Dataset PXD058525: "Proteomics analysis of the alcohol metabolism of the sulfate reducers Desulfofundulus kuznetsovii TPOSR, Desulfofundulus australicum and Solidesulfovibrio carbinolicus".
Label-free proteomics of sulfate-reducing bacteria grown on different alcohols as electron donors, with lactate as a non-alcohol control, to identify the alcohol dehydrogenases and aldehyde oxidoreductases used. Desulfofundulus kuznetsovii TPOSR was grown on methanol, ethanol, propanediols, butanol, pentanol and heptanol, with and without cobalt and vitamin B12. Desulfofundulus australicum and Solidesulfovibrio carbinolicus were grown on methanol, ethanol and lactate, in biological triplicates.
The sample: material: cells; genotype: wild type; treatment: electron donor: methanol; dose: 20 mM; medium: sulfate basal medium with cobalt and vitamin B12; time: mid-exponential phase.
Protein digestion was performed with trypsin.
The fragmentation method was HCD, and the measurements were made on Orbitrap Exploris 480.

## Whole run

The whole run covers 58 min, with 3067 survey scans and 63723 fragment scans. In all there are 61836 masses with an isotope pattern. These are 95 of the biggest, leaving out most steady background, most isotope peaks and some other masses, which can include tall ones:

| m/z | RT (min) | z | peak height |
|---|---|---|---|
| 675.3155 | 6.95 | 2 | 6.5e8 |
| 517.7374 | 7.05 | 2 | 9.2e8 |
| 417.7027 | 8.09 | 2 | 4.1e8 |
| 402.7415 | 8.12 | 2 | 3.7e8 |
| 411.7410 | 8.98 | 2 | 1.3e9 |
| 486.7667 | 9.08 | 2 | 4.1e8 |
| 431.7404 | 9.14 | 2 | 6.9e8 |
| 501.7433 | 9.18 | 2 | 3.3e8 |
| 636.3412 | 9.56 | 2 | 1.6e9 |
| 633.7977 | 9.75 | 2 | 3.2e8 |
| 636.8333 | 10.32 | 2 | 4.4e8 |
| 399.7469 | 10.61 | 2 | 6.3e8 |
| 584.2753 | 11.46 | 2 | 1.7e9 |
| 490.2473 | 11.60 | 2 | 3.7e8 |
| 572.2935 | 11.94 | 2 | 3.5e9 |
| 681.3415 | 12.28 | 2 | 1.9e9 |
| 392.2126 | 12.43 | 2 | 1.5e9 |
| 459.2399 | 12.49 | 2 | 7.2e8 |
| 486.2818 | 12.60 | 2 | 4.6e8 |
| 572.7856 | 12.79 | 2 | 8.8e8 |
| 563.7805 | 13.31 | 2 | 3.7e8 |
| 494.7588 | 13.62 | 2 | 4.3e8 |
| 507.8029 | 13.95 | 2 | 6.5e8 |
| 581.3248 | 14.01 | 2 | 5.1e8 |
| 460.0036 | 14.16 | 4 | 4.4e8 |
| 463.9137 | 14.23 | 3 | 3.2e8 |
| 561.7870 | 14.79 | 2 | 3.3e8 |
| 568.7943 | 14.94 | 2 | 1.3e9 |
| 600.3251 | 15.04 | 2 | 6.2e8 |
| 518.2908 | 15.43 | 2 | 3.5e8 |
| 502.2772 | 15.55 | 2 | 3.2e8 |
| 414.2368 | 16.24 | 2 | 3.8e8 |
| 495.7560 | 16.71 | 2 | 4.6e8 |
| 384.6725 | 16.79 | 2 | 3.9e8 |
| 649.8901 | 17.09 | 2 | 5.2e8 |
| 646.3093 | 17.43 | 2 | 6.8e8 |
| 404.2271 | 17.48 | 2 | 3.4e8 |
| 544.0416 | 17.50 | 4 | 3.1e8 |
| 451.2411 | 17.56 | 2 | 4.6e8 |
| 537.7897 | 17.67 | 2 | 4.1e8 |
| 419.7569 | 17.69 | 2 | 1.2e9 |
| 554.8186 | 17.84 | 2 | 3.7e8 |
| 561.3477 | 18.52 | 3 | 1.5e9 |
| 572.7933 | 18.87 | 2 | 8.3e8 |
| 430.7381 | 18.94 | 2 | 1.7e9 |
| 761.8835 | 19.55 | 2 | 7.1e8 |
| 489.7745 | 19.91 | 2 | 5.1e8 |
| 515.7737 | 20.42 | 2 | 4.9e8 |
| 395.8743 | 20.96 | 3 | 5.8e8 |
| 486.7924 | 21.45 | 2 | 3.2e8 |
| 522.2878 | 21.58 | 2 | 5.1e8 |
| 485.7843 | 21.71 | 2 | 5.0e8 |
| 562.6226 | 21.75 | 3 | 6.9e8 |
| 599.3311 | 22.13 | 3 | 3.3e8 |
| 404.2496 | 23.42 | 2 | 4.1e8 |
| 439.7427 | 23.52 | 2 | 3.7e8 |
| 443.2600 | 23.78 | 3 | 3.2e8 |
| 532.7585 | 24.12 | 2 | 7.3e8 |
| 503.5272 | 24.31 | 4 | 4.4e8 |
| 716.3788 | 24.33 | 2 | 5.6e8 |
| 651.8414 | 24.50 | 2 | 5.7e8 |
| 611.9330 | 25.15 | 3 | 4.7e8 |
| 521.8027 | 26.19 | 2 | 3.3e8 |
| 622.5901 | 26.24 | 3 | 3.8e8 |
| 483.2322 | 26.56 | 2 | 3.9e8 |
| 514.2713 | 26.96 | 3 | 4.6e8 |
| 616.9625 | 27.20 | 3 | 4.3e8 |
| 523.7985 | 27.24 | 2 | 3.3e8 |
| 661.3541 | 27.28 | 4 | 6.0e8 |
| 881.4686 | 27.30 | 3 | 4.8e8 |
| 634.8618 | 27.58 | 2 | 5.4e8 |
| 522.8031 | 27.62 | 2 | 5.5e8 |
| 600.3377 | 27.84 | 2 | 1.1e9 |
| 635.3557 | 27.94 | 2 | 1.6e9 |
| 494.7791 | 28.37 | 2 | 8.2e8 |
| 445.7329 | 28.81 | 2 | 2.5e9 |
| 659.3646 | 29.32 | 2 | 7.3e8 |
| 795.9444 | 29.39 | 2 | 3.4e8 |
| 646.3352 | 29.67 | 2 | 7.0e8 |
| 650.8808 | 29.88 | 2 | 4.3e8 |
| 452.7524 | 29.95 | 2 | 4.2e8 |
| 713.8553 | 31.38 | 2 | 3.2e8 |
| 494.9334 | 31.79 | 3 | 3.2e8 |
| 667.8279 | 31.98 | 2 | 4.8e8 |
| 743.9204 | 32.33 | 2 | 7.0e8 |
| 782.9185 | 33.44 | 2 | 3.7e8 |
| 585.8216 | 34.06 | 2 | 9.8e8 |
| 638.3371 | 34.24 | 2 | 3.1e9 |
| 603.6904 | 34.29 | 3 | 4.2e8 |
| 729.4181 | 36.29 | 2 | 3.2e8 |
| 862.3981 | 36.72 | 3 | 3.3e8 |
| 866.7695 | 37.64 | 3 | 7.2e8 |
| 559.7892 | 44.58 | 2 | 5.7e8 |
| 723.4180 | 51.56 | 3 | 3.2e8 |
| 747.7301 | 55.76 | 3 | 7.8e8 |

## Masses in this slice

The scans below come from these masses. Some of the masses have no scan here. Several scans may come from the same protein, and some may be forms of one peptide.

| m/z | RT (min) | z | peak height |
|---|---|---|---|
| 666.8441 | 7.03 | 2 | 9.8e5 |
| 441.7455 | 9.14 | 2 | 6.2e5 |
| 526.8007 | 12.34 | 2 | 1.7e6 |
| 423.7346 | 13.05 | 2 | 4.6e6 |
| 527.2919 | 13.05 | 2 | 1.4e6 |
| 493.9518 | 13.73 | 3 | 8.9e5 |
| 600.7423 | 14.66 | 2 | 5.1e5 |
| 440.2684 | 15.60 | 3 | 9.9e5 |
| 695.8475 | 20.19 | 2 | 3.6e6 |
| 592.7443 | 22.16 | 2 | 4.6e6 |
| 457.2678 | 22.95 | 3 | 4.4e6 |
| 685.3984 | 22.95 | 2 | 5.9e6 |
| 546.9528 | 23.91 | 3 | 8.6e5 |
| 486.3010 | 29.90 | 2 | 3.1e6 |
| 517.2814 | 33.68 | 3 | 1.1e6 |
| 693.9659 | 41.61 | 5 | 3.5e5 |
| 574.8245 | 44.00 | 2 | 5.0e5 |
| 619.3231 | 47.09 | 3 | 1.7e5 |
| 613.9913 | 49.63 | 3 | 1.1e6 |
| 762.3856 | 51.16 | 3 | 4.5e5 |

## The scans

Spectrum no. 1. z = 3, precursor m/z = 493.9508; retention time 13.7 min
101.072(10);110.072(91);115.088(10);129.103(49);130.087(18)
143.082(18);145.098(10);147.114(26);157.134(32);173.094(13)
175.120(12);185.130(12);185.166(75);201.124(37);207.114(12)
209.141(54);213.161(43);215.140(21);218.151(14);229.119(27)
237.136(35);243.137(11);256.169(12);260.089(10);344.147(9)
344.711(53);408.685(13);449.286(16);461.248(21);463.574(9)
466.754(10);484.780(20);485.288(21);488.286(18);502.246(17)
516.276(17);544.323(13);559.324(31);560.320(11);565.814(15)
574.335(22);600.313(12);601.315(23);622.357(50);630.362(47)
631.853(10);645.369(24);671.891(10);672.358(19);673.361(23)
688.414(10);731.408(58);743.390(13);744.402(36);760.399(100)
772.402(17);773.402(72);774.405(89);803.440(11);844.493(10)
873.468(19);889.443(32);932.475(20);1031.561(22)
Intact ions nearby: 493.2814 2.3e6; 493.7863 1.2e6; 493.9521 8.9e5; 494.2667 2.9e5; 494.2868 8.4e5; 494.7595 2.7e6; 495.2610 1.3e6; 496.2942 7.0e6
Ions assigned:
* 147.11 = y1 +K
* 218.15 = y2 +A
* 688.41 = y6
* 344.71 = y6++
* 803.44 = y7 +D
* 1031.56 = y9 +VE
* 516.28 = y9++
* 565.81 = y10++ +V
* 622.36 = y11++ +L
* 671.89 = y12++ +V
* 237.14 = b2 +HV
* 449.29 = b4 +LV
* 631.85 = b11++
* 129.10 = y1-H2O
* 130.09 = y1-NH3
* 201.12 = y2-NH3
* 209.14 = a2
* 101.07 = Imm-Q
* 110.07 = Imm-H
Candidate peptides:
- HVLVVEDSRVQAK - confident, 99%
Protein: Two-component system response regulator (C3Y92_07975, A0A4P6HJ97, Solidesulfovibrio carbinolicus)
Probably mixed in: VEDALNATR, 2+, precursor 494.76. Ions: y1 175.12, b2 229.12, b3 344.15, y4 461.25, y5 574.34, y6 645.37, y7 760.40, y8 889.44

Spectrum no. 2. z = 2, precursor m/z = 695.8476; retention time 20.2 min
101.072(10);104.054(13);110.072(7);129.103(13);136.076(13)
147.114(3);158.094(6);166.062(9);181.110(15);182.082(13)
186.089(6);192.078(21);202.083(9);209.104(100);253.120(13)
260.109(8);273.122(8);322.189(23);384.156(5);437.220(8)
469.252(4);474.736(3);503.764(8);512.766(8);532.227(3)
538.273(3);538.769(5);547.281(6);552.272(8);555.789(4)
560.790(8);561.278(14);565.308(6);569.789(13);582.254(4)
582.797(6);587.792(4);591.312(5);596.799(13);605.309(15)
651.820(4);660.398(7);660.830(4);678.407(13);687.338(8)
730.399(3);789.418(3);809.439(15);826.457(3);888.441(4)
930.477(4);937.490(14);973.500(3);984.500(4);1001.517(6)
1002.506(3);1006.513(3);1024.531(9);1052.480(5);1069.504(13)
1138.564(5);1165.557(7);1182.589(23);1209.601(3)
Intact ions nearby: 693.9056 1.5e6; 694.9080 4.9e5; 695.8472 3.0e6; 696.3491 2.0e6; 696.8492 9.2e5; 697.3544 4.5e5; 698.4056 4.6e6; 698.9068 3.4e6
Ions assigned:
* 182.08 = y1 +Y
* 253.12 = y2 +A
* 582.25 = y5 +QSN
* 1069.50 = y9
* 1182.59 = y10 +I
* 209.10 = b2 +AH
* 322.19 = b3 +I
* 437.22 = b4 +D
* 565.31 = b5 +K
* 809.44 = b7 +LM
* 937.49 = b8 +Q
* 469.25 = b8++
* 1024.53 = b9 +S
* 512.77 = b9++
* 1138.56 = b10 +N
* 569.79 = b10++
* 1209.60 = b11 +A
* 605.31 = b11++
* 1052.48 = y9-NH3
* 1165.56 = y10-NH3
* 582.80 = y10-H2O++
* 651.82 = y11-NH3++
* 1006.51 = b9-H2O
* 503.76 = b9-H2O++
* 560.79 = b10-H2O++
* 561.28 = b10-NH3++
* 596.80 = b11-NH3++
* 181.11 = a2
* 687.34 = p-NH3++
* 158.09 = internal NA-CO
* 186.09 = internal NA
* 202.08 = internal SN
* 260.11 = internal MQ
* 273.12 = internal SNA
* 101.07 = Imm-Q
* 104.05 = Imm-M
* 110.07 = Imm-H
* 136.08 = Imm-Y
Candidate peptides:
- AHIDKLMQSNAY - confident, 99%
Protein: CO-methylating acetyl-CoA synthase corrinoid iron-sulfur protein small subunit /acetyl-CoA decarbonylase/synthase delta subunit (SAMN02745218_02304, A0A1M5BTG5, Desulfofundulus australicus)

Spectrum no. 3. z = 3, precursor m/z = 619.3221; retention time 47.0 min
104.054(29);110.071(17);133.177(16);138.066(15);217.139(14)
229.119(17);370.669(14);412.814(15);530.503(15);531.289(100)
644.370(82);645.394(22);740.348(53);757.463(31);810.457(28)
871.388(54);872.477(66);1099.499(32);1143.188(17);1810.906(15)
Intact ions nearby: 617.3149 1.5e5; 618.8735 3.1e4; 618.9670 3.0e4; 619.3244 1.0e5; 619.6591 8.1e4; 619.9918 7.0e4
Ions assigned:
* 531.29 = y4
* 644.37 = y5 +L
* 757.46 = y6 +L
* 872.48 = y7 +D
* 740.35 = b6
* 370.67 = b6++
* 871.39 = b7 +M
* 1099.50 = b9 +LD
* 229.12 = internal LD
* 104.05 = Imm-M
* 110.07 = Imm-H
Candidate peptides:
- VHM(+15.99)QLDMLDLLENLR - probable, 90%
Protein: Two-component system response regulator (C3Y92_07975, A0A4P6HJ97, Solidesulfovibrio carbinolicus)

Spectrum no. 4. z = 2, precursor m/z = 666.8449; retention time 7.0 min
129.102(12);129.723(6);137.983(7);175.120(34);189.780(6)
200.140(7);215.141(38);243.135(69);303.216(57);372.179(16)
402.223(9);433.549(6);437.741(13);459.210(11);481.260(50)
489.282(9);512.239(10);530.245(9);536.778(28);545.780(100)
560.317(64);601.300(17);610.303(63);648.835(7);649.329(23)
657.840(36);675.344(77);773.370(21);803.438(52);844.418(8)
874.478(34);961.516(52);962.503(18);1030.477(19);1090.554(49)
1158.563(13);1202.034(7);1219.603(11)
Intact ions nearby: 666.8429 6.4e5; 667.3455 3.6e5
Ions assigned:
* 175.12 = y1 +R
* 303.22 = y2 +K
* 489.28 = y4 +GE
* 961.52 = y8
* 481.26 = y8++
* 1090.55 = y9 +E
* 545.78 = y9++
* 1219.60 = y10 +E
* 610.30 = y10++
* 243.14 = b2 +IE
* 372.18 = b3 +E
* 844.42 = b7
* 1030.48 = b9 +GE
* 1158.56 = b10 +K
* 536.78 = y9-H2O++
* 601.30 = y10-H2O++
* 215.14 = a2
* 657.84 = p-H2O++
Candidate peptides:
- IEEMNARGEKR - probable, 85%
Protein: Small ribosomal subunit protein uS19 (rpsS, A0A1M4YYX0, Desulfofundulus australicus)

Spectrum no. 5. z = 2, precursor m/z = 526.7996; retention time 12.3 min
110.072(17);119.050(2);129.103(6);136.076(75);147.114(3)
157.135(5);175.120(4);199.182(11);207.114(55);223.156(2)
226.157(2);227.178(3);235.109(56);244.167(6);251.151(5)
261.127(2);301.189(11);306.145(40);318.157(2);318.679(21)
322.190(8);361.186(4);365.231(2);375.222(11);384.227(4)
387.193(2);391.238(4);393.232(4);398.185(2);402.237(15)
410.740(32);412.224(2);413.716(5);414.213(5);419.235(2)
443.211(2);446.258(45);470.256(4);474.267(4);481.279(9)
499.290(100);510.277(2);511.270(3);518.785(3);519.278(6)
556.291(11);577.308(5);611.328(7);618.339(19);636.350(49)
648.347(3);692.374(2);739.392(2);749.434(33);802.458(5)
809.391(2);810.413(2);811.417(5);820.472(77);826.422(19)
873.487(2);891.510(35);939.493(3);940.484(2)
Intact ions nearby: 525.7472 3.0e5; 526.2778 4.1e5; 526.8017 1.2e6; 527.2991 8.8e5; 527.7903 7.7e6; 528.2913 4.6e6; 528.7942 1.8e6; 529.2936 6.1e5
Ions assigned:
* 175.12 = y1 +R
* 361.19 = y3 +AD
* 474.27 = y4 +I
* 611.33 = y5 +H
* 739.39 = y6 +Q
* 826.42 = y7 +S
* 413.72 = y7++
* 939.49 = y8 +I
* 470.26 = y8++
* 227.18 = b2 +II
* 809.39 = y7-NH3
* 199.18 = a2
* 110.07 = Imm-H
Candidate peptides:
- IISQHIADR - probable, 90%
Protein: Two-component system response regulator (C3Y92_07975, A0A4P6HJ97, Solidesulfovibrio carbinolicus)
Probably mixed in: YAALHPTGPK, 2+, precursor 527.79. Ions: y1 147.11, b2 235.11, y2 244.17, y3 301.19, b3 306.15, y4 402.24, b4 419.24, y5 499.29, b5 556.29, y6 636.35, y7 749.43, b8 811.42, y8 820.47, y9 891.51

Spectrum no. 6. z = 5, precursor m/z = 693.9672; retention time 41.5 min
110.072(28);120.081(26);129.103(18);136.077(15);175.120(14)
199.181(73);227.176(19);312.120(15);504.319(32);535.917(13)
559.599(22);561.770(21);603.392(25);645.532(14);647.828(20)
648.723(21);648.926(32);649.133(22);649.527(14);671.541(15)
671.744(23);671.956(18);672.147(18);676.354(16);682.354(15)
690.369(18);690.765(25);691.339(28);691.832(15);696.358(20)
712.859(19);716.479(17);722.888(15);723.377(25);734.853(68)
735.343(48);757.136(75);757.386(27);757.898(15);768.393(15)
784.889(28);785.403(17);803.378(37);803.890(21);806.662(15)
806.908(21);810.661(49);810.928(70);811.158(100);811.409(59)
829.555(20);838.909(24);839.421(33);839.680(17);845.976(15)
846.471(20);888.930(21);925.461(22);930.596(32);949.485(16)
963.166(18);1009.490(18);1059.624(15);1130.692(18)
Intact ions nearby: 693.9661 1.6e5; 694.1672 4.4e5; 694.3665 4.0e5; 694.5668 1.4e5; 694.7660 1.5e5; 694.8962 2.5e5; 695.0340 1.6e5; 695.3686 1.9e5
Ions assigned:
* 175.12 = y1 +R
* 691.34 = y12++
* 734.85 = y13++ +S
* 803.38 = y14++ +H
* 535.92 = y14+++
* 838.91 = y15++ +A
* 559.60 = y15+++
* 696.36 = y19+++
* 811.41 = y22+++ +TPF
* 925.46 = y25+++ +ADR
* 963.17 = y26+++ +I
* 227.18 = b2 +II
* 690.37 = b12++
* 845.98 = b15++ +PTI
* 199.18 = a2
* 110.07 = Imm-H
* 120.08 = Imm-F
* 846.47 = b15++ isotope
Candidate peptides:
- IISQHIADRTPFPTIVAHSFAEAEAAMTERR - probable, 90%
Protein: Two-component system response regulator (C3Y92_07975, A0A4P6HJ97, Solidesulfovibrio carbinolicus)

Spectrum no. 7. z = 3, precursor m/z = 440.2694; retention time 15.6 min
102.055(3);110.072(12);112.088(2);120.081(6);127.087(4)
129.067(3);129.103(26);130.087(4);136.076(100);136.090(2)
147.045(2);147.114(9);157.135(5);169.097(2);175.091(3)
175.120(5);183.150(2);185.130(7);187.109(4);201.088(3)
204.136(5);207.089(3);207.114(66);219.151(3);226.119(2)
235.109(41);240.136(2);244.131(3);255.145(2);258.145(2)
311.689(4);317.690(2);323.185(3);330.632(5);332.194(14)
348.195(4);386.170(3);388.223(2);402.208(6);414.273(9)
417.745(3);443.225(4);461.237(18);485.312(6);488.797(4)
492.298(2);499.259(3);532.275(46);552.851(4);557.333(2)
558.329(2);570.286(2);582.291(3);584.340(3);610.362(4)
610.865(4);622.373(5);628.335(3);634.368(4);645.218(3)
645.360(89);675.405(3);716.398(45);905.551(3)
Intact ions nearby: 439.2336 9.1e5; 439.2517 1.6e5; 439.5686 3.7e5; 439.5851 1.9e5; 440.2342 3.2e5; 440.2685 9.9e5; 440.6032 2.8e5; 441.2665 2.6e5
Ions assigned:
* 147.11 = y1 +K
* 204.14 = y2 +G
* 414.27 = y4 +PI
* 485.31 = y5 +A
* 622.37 = y6 +H
* 311.69 = y6++
* 905.55 = y9 +GII
* 488.80 = y10++ +A
* 552.85 = y11++ +K
* 610.36 = y12++ +D
* 584.34 = b6
* 417.75 = b8++ +IH
* 558.33 = b11++ +API
* 129.10 = y1-H2O
* 130.09 = y1-NH3
* 187.11 = a2
* 110.07 = Imm-H
* 610.87 = y12++ isotope
Candidate peptides:
- VDKAGIIHAPIGK - probable, 90%
Protein: Large ribosomal subunit protein uL1 (rplA, A0A1M4YWF2, Desulfofundulus australicus)

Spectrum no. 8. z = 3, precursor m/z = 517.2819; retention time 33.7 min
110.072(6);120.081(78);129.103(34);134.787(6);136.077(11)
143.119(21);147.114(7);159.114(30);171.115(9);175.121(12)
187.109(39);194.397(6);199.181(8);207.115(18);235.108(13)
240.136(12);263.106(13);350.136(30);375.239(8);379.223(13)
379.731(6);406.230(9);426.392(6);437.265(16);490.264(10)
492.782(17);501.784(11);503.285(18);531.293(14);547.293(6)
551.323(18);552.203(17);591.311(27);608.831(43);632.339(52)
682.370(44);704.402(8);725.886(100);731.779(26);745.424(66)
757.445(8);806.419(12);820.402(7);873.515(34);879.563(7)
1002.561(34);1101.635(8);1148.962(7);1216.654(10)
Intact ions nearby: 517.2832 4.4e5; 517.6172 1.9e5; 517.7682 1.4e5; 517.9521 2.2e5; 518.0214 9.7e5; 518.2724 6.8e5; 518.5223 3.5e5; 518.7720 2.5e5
Ions assigned:
* 175.12 = y1 +R
* 531.29 = y4 +ENL
* 632.34 = y5 +T
* 745.42 = y6 +L
* 873.52 = y7 +K
* 437.27 = y7++
* 1002.56 = y8 +E
* 501.78 = y8++
* 1101.64 = y9 +V
* 551.32 = y9++
* 1216.65 = y10 +D
* 608.83 = y10++
* 682.37 = y11++ +F
* 725.89 = y12++ +S
* 187.11 = b2 +VS
* 492.78 = y8-H2O++
* 159.11 = a2
* 207.12 = internal SF-CO
* 235.11 = internal SF
* 263.11 = internal FD
* 350.14 = internal SFD
* 120.08 = Imm-F
Candidate peptides:
- VSFDVEKLTENLR - confident, 99%
Protein: Large ribosomal subunit protein uL1 (rplA, A0A1M4YWF2, Desulfofundulus australicus)

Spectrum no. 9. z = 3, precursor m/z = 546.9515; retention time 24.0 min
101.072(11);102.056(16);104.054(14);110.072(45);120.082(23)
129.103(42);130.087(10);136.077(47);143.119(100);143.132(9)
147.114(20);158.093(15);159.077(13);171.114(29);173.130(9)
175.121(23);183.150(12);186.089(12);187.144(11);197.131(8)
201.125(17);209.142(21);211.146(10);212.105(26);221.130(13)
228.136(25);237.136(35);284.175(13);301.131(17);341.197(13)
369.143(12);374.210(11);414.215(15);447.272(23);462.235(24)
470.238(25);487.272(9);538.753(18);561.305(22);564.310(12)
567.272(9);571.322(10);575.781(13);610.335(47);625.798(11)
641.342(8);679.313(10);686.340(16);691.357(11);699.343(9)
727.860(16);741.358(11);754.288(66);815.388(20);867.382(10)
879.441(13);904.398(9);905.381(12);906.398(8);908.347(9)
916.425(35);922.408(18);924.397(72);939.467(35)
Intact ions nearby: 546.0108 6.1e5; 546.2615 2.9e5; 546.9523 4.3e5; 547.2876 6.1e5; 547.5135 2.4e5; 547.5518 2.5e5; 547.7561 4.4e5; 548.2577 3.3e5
Ions assigned:
* 147.11 = y1 +K
* 284.18 = y2 +H
* 341.20 = y3 +G
* 686.34 = y6 +DMV
* 815.39 = y7 +E
* 916.43 = y8 +T
* 237.14 = b2 +HV
* 447.27 = b4 +PI
* 610.34 = b5 +Y
* 129.10 = y1-H2O
* 130.09 = y1-NH3
* 209.14 = a2
* 374.21 = internal PIY
* 102.06 = Imm-E
* 104.05 = Imm-M
* 110.07 = Imm-H
* 136.08 = Imm-Y
Candidate peptides:
- HVPIYITEDMVGHK - confident, 99%
Protein: Small ribosomal subunit protein uS19 (rpsS, A0A1M4YYX0, Desulfofundulus australicus)

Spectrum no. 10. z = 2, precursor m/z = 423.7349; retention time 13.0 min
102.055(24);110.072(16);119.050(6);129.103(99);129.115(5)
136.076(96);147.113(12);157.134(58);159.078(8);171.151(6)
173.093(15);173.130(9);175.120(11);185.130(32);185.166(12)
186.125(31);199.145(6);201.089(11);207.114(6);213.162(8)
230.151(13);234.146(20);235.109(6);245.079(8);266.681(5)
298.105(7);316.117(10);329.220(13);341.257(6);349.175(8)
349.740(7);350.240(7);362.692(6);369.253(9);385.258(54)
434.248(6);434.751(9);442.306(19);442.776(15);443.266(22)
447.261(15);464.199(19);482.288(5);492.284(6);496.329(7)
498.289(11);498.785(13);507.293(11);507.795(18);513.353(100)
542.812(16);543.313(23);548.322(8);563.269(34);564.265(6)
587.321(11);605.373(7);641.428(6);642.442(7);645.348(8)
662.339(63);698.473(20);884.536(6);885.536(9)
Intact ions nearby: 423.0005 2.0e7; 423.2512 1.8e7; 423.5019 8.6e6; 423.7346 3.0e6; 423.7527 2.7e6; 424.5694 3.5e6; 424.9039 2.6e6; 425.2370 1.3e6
Ions assigned:
* 147.11 = y1 +K
* 234.15 = y2 +S
* 349.18 = y3 +D
* 464.20 = y4 +D
* 563.27 = y5 +V
* 662.34 = y6 +V
* 185.13 = b2 +AL
* 498.29 = b5 +VVD
* 129.10 = y1-H2O
* 157.13 = a2
Candidate peptides:
- ALVVDDSK - confident, 99%
Protein: Two-component system response regulator (C3Y92_07975, A0A4P6HJ97, Solidesulfovibrio carbinolicus)
Probably mixed in: TKVLYAEDAGKPLRK, 4+, precursor 423.00. Ions: b2 230.15, b3 329.22, b4 442.31, y4 513.35, y6 698.47, y8 884.54

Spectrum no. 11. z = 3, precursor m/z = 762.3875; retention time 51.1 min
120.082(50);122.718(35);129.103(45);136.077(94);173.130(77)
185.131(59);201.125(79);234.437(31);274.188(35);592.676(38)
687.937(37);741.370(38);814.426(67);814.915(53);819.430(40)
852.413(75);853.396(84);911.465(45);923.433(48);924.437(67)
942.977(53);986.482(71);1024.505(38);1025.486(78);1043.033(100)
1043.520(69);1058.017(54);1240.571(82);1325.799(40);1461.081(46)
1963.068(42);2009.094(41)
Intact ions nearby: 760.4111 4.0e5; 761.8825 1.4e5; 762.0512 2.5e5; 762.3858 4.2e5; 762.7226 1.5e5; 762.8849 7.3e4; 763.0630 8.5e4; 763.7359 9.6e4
Ions assigned: no assignments
Candidate peptides: no peptide assigned

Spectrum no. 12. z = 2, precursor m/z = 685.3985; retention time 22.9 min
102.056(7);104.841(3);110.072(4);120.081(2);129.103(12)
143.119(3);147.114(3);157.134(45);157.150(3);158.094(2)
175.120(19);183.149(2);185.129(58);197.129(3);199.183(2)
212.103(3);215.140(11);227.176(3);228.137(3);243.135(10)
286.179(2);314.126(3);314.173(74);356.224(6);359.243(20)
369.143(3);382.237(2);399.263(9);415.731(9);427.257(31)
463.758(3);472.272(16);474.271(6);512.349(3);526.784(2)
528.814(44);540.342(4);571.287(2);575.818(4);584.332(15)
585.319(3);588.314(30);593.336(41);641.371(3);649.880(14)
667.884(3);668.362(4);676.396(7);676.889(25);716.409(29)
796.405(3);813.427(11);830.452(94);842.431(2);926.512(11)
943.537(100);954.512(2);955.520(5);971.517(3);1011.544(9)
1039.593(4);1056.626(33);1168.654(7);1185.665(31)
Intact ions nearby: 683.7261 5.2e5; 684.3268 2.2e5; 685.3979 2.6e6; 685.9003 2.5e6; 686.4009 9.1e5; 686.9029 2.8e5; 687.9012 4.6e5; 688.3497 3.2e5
Ions assigned:
* 175.12 = y1 +R
* 359.24 = y3 +AI
* 474.27 = y4 +D
* 588.31 = y5 +N
* 716.41 = y6 +K
* 830.45 = y7 +N
* 415.73 = y7++
* 943.54 = y8 +L
* 472.27 = y8++
* 1056.63 = y9 +I
* 528.81 = y9++
* 1185.67 = y10 +E
* 593.34 = y10++
* 649.88 = y11++ +L
* 185.13 = b2 +AL
* 314.17 = b3 +E
* 427.26 = b4 +I
* 540.34 = b5 +L
* 1011.54 = b9
* 158.09 = y1-NH3
* 571.29 = y5-NH3
* 813.43 = y7-NH3
* 926.51 = y8-NH3
* 463.76 = y8-NH3++
* 1039.59 = y9-NH3
* 584.33 = y10-H2O++
* 641.37 = y11-NH3++
* 157.13 = a2
* 286.18 = a3
* 399.26 = a4
* 512.35 = a5
* 676.40 = p-H2O++
* 676.89 = p-NH3++
* 199.18 = internal IL-CO
* 215.14 = internal LE-CO
* 227.18 = internal IL
* 228.14 = internal LN
* 243.14 = internal LE
* 102.06 = Imm-E
Candidate peptides:
- ALEILNKNDAIR - confident, 99%
Protein: Two-component system response regulator (C3Y92_07975, A0A4P6HJ97, Solidesulfovibrio carbinolicus)

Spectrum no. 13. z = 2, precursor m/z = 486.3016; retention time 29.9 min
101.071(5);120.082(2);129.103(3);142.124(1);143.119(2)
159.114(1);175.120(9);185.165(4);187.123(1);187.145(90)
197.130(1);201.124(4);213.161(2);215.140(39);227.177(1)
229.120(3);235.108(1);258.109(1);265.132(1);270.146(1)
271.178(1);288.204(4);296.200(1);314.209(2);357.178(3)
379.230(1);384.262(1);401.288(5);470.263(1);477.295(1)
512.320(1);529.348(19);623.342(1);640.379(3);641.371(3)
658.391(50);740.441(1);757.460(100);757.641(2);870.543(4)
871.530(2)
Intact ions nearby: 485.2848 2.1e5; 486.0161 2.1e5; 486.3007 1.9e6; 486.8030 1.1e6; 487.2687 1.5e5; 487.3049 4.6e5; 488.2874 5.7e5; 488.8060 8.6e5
Ions assigned:
* 175.12 = y1 +R
* 288.20 = y2 +I
* 401.29 = y3 +L
* 529.35 = y4 +Q
* 658.39 = y5 +E
* 757.46 = y6 +V
* 379.23 = y6++
* 870.54 = y7 +L
* 215.14 = b2 +TL
* 314.21 = b3 +V
* 271.18 = y2-NH3
* 384.26 = y3-NH3
* 512.32 = y4-NH3
* 640.38 = y5-H2O
* 740.44 = y6-NH3
* 197.13 = b2-H2O
* 296.20 = b3-H2O
* 187.15 = a2
* 477.30 = p-H2O++
* 185.17 = internal LV-CO
* 201.12 = internal VE-CO
* 213.16 = internal LV
* 227.18 = internal LI
* 229.12 = internal VE
* 258.11 = internal EQ
* 357.18 = internal VEQ
* 470.26 = internal LVEQ
* 101.07 = Imm-Q
Candidate peptides:
- TLVEQLIR - confident, 99%
Protein: Large ribosomal subunit protein uL1 (rplA, A0A1M4YWF2, Desulfofundulus australicus)

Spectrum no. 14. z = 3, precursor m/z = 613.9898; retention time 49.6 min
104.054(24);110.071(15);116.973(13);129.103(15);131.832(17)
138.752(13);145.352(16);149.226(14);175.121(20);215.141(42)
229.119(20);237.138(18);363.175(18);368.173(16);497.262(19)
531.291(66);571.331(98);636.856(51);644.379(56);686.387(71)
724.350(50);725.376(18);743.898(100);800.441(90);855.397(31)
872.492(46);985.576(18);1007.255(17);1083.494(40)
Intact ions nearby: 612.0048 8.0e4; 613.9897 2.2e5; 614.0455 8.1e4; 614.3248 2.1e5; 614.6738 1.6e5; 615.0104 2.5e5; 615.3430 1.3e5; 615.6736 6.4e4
Relative to scan 3, this peptide measures about 16.00 Da lighter. Shared peaks include scan 3's y4, y5 and y7. Moved by the same mass: that scan's b6 to 724.35, b7 to 855.40, b9 to 1083.49.
Ions assigned:
* 175.12 = y1 +R
* 531.29 = y4 +ENL
* 644.38 = y5 +L
* 872.49 = y7 +DL
* 985.58 = y8 +L
* 237.14 = b2 +VH
* 368.17 = b3 +M
* 724.35 = b6 +QLD
* 855.40 = b7 +M
* 1083.49 = b9 +LD
* 104.05 = Imm-M
* 110.07 = Imm-H
Candidate peptides:
- VHMQLDMLDLLENLR - confident, 99%
Protein: Two-component system response regulator (C3Y92_07975, A0A4P6HJ97, Solidesulfovibrio carbinolicus)

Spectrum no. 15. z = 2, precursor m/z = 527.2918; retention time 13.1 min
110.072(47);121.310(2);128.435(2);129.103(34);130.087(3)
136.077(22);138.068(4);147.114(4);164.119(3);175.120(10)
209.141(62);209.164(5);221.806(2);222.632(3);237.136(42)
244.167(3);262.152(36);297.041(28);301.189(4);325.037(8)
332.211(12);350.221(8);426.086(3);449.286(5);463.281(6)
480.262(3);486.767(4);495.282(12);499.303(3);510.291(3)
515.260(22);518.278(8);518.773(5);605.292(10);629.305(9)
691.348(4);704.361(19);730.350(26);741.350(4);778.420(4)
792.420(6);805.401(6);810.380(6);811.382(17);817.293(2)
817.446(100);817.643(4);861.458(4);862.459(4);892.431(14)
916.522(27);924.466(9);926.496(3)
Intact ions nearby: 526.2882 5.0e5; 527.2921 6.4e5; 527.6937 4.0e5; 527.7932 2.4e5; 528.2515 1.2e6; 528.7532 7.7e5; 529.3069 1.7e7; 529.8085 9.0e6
Against scan 1, this peptide measures about 426.26 Da lighter. Recurring here: that scan's b2 and b4. Moved by the same mass: scan 1's y6 to 262.15 (y2 here), y9 to 605.29 (y5 here).
Ions assigned:
* 175.12 = y1 +R
* 262.15 = y2 +S
* 605.29 = y5 +VED
* 704.36 = y6 +V
* 817.45 = y7 +L
* 916.52 = y8 +V
* 237.14 = b2 +HV
* 350.22 = b3 +L
* 449.29 = b4 +V
* 332.21 = b3-H2O
* 861.46 = b8-H2O
* 209.14 = a2
* 518.77 = p-NH3++
* 110.07 = Imm-H
* 862.46 = b8-H2O isotope
Candidate peptides:
- HVLVVEDSR - confident, 99%
Protein: Two-component system response regulator (C3Y92_07975, A0A4P6HJ97, Solidesulfovibrio carbinolicus)

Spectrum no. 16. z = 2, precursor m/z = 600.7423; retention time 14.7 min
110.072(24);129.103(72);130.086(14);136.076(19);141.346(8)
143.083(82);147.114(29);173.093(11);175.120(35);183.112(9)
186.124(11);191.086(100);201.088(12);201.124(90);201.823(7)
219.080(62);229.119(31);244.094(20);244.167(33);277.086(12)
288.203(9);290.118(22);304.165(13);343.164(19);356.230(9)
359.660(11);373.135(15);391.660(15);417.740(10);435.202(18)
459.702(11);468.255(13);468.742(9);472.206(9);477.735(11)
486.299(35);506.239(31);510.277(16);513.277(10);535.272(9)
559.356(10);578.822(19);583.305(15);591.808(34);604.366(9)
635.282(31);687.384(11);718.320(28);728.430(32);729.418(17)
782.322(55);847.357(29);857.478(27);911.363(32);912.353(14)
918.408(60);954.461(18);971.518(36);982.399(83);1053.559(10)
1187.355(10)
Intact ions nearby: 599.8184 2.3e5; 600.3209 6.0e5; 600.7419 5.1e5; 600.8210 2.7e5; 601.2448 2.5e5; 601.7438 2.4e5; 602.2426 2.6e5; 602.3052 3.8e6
Ions assigned:
* 175.12 = y1 +R
* 304.17 = y2 +E
* 435.20 = y3 +M
* 506.24 = y4 +A
* 635.28 = y5 +E
* 782.32 = y6 +M(+15.99)
* 391.66 = y6++
* 911.36 = y7 +E
* 982.40 = y8 +A
* 219.08 = b2 +SM
* 290.12 = b3 +A
* 718.32 = y6-CH4SO
* 191.09 = a2
Candidate peptides:
- SMAEM(+15.99)EAMER - confident, 99%
Protein: Two-component system response regulator (C3Y92_07975, A0A4P6HJ97, Solidesulfovibrio carbinolicus)

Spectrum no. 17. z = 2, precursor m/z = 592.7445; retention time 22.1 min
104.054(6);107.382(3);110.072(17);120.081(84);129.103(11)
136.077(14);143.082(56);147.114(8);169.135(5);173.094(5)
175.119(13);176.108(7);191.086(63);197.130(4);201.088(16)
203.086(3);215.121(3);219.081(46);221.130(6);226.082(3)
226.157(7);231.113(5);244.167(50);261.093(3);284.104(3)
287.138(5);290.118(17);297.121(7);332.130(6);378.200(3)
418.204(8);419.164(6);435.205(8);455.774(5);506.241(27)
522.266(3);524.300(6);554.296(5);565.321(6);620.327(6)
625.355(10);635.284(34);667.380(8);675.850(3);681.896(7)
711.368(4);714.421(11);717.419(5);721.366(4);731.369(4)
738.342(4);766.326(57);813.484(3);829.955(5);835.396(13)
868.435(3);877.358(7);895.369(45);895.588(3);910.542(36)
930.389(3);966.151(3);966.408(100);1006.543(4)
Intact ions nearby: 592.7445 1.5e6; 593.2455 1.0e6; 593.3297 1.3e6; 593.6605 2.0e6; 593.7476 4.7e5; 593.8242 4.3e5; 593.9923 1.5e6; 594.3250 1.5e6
Against scan 16, the neutral mass is about 16.00 Da lighter. Shared peaks include scan 16's b2, b3, y1, y3, y4 and y5. Shifted by that mass: scan 16's y6 to 766.33, y7 to 895.37, y8 to 966.41.
Ions assigned:
* 175.12 = y1 +R
* 435.21 = y3 +ME
* 506.24 = y4 +A
* 635.28 = y5 +E
* 766.33 = y6 +M
* 895.37 = y7 +E
* 966.41 = y8 +A
* 219.08 = b2 +SM
* 290.12 = b3 +A
* 419.16 = b4 +E
* 287.14 = y2-NH3
* 877.36 = y7-H2O
* 191.09 = a2
* 173.09 = internal AE-CO
* 201.09 = internal AE
* 203.09 = internal MA
* 261.09 = internal EM
* 332.13 = internal MAE
* 104.05 = Imm-M
Candidate peptides:
- SMAEMEAMER - confident, 99%
Protein: Two-component system response regulator (C3Y92_07975, A0A4P6HJ97, Solidesulfovibrio carbinolicus)

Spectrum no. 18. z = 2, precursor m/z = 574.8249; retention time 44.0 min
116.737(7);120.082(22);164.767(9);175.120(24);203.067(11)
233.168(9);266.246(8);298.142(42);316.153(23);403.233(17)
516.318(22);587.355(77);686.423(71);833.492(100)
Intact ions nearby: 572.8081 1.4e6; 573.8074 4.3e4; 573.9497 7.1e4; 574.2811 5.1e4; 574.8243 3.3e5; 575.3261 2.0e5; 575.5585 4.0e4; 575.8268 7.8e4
Ions assigned:
* 175.12 = y1 +R
* 403.23 = y3 +LD
* 516.32 = y4 +I
* 587.36 = y5 +A
* 686.42 = y6 +V
* 833.49 = y7 +F
* 203.07 = b2 +DS
* 316.15 = b3 +I
* 298.14 = b3-H2O
* 120.08 = Imm-F
Candidate peptides:
- DSIFVAILDR - confident, 99%
Protein: Two-component system response regulator (C3Y92_07975, A0A4P6HJ97, Solidesulfovibrio carbinolicus)

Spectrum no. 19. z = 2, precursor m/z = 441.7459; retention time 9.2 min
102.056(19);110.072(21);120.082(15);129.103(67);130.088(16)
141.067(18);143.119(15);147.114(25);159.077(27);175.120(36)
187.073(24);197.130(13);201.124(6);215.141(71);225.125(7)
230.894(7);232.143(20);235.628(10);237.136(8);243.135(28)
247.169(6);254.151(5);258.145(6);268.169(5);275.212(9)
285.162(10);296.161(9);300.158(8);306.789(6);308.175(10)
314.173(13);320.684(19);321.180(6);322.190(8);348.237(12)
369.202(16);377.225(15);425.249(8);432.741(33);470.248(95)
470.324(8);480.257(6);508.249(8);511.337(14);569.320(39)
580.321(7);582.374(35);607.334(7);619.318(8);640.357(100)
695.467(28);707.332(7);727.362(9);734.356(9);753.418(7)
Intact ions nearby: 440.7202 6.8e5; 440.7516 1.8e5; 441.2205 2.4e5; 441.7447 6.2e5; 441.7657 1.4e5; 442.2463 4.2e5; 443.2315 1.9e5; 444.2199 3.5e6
Ions assigned:
* 175.12 = y1 +R
* 232.14 = y2 +G
* 369.20 = y3 +H
* 470.25 = y4 +T
* 235.63 = y4++
* 569.32 = y5 +V
* 285.16 = y5++
* 640.36 = y6 +A
* 320.68 = y6++
* 377.23 = y7++ +L
* 243.14 = b2 +EL
* 314.17 = b3 +A
* 225.13 = b2-H2O
* 296.16 = b3-H2O
* 102.06 = a1
* 215.14 = a2
* 432.74 = p-H2O++
* 201.12 = internal VT
* 110.07 = Imm-H
Candidate peptides:
- ELAVTHGR - confident, 99%
Protein: ABC transporter ATP-binding protein (C3Y92_16385, A0A4P6HNA3, Solidesulfovibrio carbinolicus)

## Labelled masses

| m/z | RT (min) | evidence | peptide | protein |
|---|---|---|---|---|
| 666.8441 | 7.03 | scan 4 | IEEMNARGEKR | rpsS |
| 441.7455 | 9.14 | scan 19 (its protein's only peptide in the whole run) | ELAVTHGR | ABC transporter ATP-binding protein (A0A4P6HNA3) (rests on one peptide) |
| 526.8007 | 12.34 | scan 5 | IISQHIADR | Two-component system response regulator (A0A4P6HJ97) |
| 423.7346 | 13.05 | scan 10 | ALVVDDSK | Two-component system response regulator (A0A4P6HJ97) |
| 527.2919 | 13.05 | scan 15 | HVLVVEDSR | Two-component system response regulator (A0A4P6HJ97) |
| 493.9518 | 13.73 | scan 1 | HVLVVEDSRVQAK | Two-component system response regulator (A0A4P6HJ97) |
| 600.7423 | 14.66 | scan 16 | SMAEM(+15.99)EAMER | Two-component system response regulator (A0A4P6HJ97) |
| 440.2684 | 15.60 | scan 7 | VDKAGIIHAPIGK | rplA |
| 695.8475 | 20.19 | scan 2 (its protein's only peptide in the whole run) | AHIDKLMQSNAY | CO-methylating acetyl-CoA synthase corrinoid iron-sulfur protein small subunit /acetyl-CoA decarbonylase/synthase delta subunit (A0A1M5BTG5) (rests on one peptide) |
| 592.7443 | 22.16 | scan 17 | SMAEMEAMER | Two-component system response regulator (A0A4P6HJ97) |
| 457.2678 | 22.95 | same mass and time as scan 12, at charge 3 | ALEILNKNDAIR | Two-component system response regulator (A0A4P6HJ97) |
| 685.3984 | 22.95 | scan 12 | ALEILNKNDAIR | Two-component system response regulator (A0A4P6HJ97) |
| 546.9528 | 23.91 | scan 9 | HVPIYITEDMVGHK | rpsS |
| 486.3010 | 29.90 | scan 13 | TLVEQLIR | rplA |
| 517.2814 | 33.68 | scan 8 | VSFDVEKLTENLR | rplA |
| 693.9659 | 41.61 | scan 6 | IISQHIADRTPFPTIVAHSFAEAEAAMTERR | Two-component system response regulator (A0A4P6HJ97) |
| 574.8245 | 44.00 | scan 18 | DSIFVAILDR | Two-component system response regulator (A0A4P6HJ97) |
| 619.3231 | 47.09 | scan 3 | VHM(+15.99)QLDMLDLLENLR | Two-component system response regulator (A0A4P6HJ97) |
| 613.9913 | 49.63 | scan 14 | VHMQLDMLDLLENLR | Two-component system response regulator (A0A4P6HJ97) |
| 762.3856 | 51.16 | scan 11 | unknown | - |

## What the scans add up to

- Scans 1, 3, 5, 6, 10, 12, 14, 15, 16, 17 and 18: 9 peptides of Two-component system response regulator (C3Y92_07975, A0A4P6HJ97, Solidesulfovibrio carbinolicus). These scans cover residues 6-59, 107-116, 129-136, 162-173 and 240-254 of its 262 residues.
- Scans 4 and 9: 2 peptides of Small ribosomal subunit protein uS19 (rpsS, A0A1M4YYX0, Desulfofundulus australicus). These scans cover residues 19-29 and 57-70 of its 94 residues.
- Scans 7, 8 and 13: 3 peptides of Large ribosomal subunit protein uL1 (rplA, A0A1M4YWF2, Desulfofundulus australicus). These scans cover residues 166-199 of its 232 residues.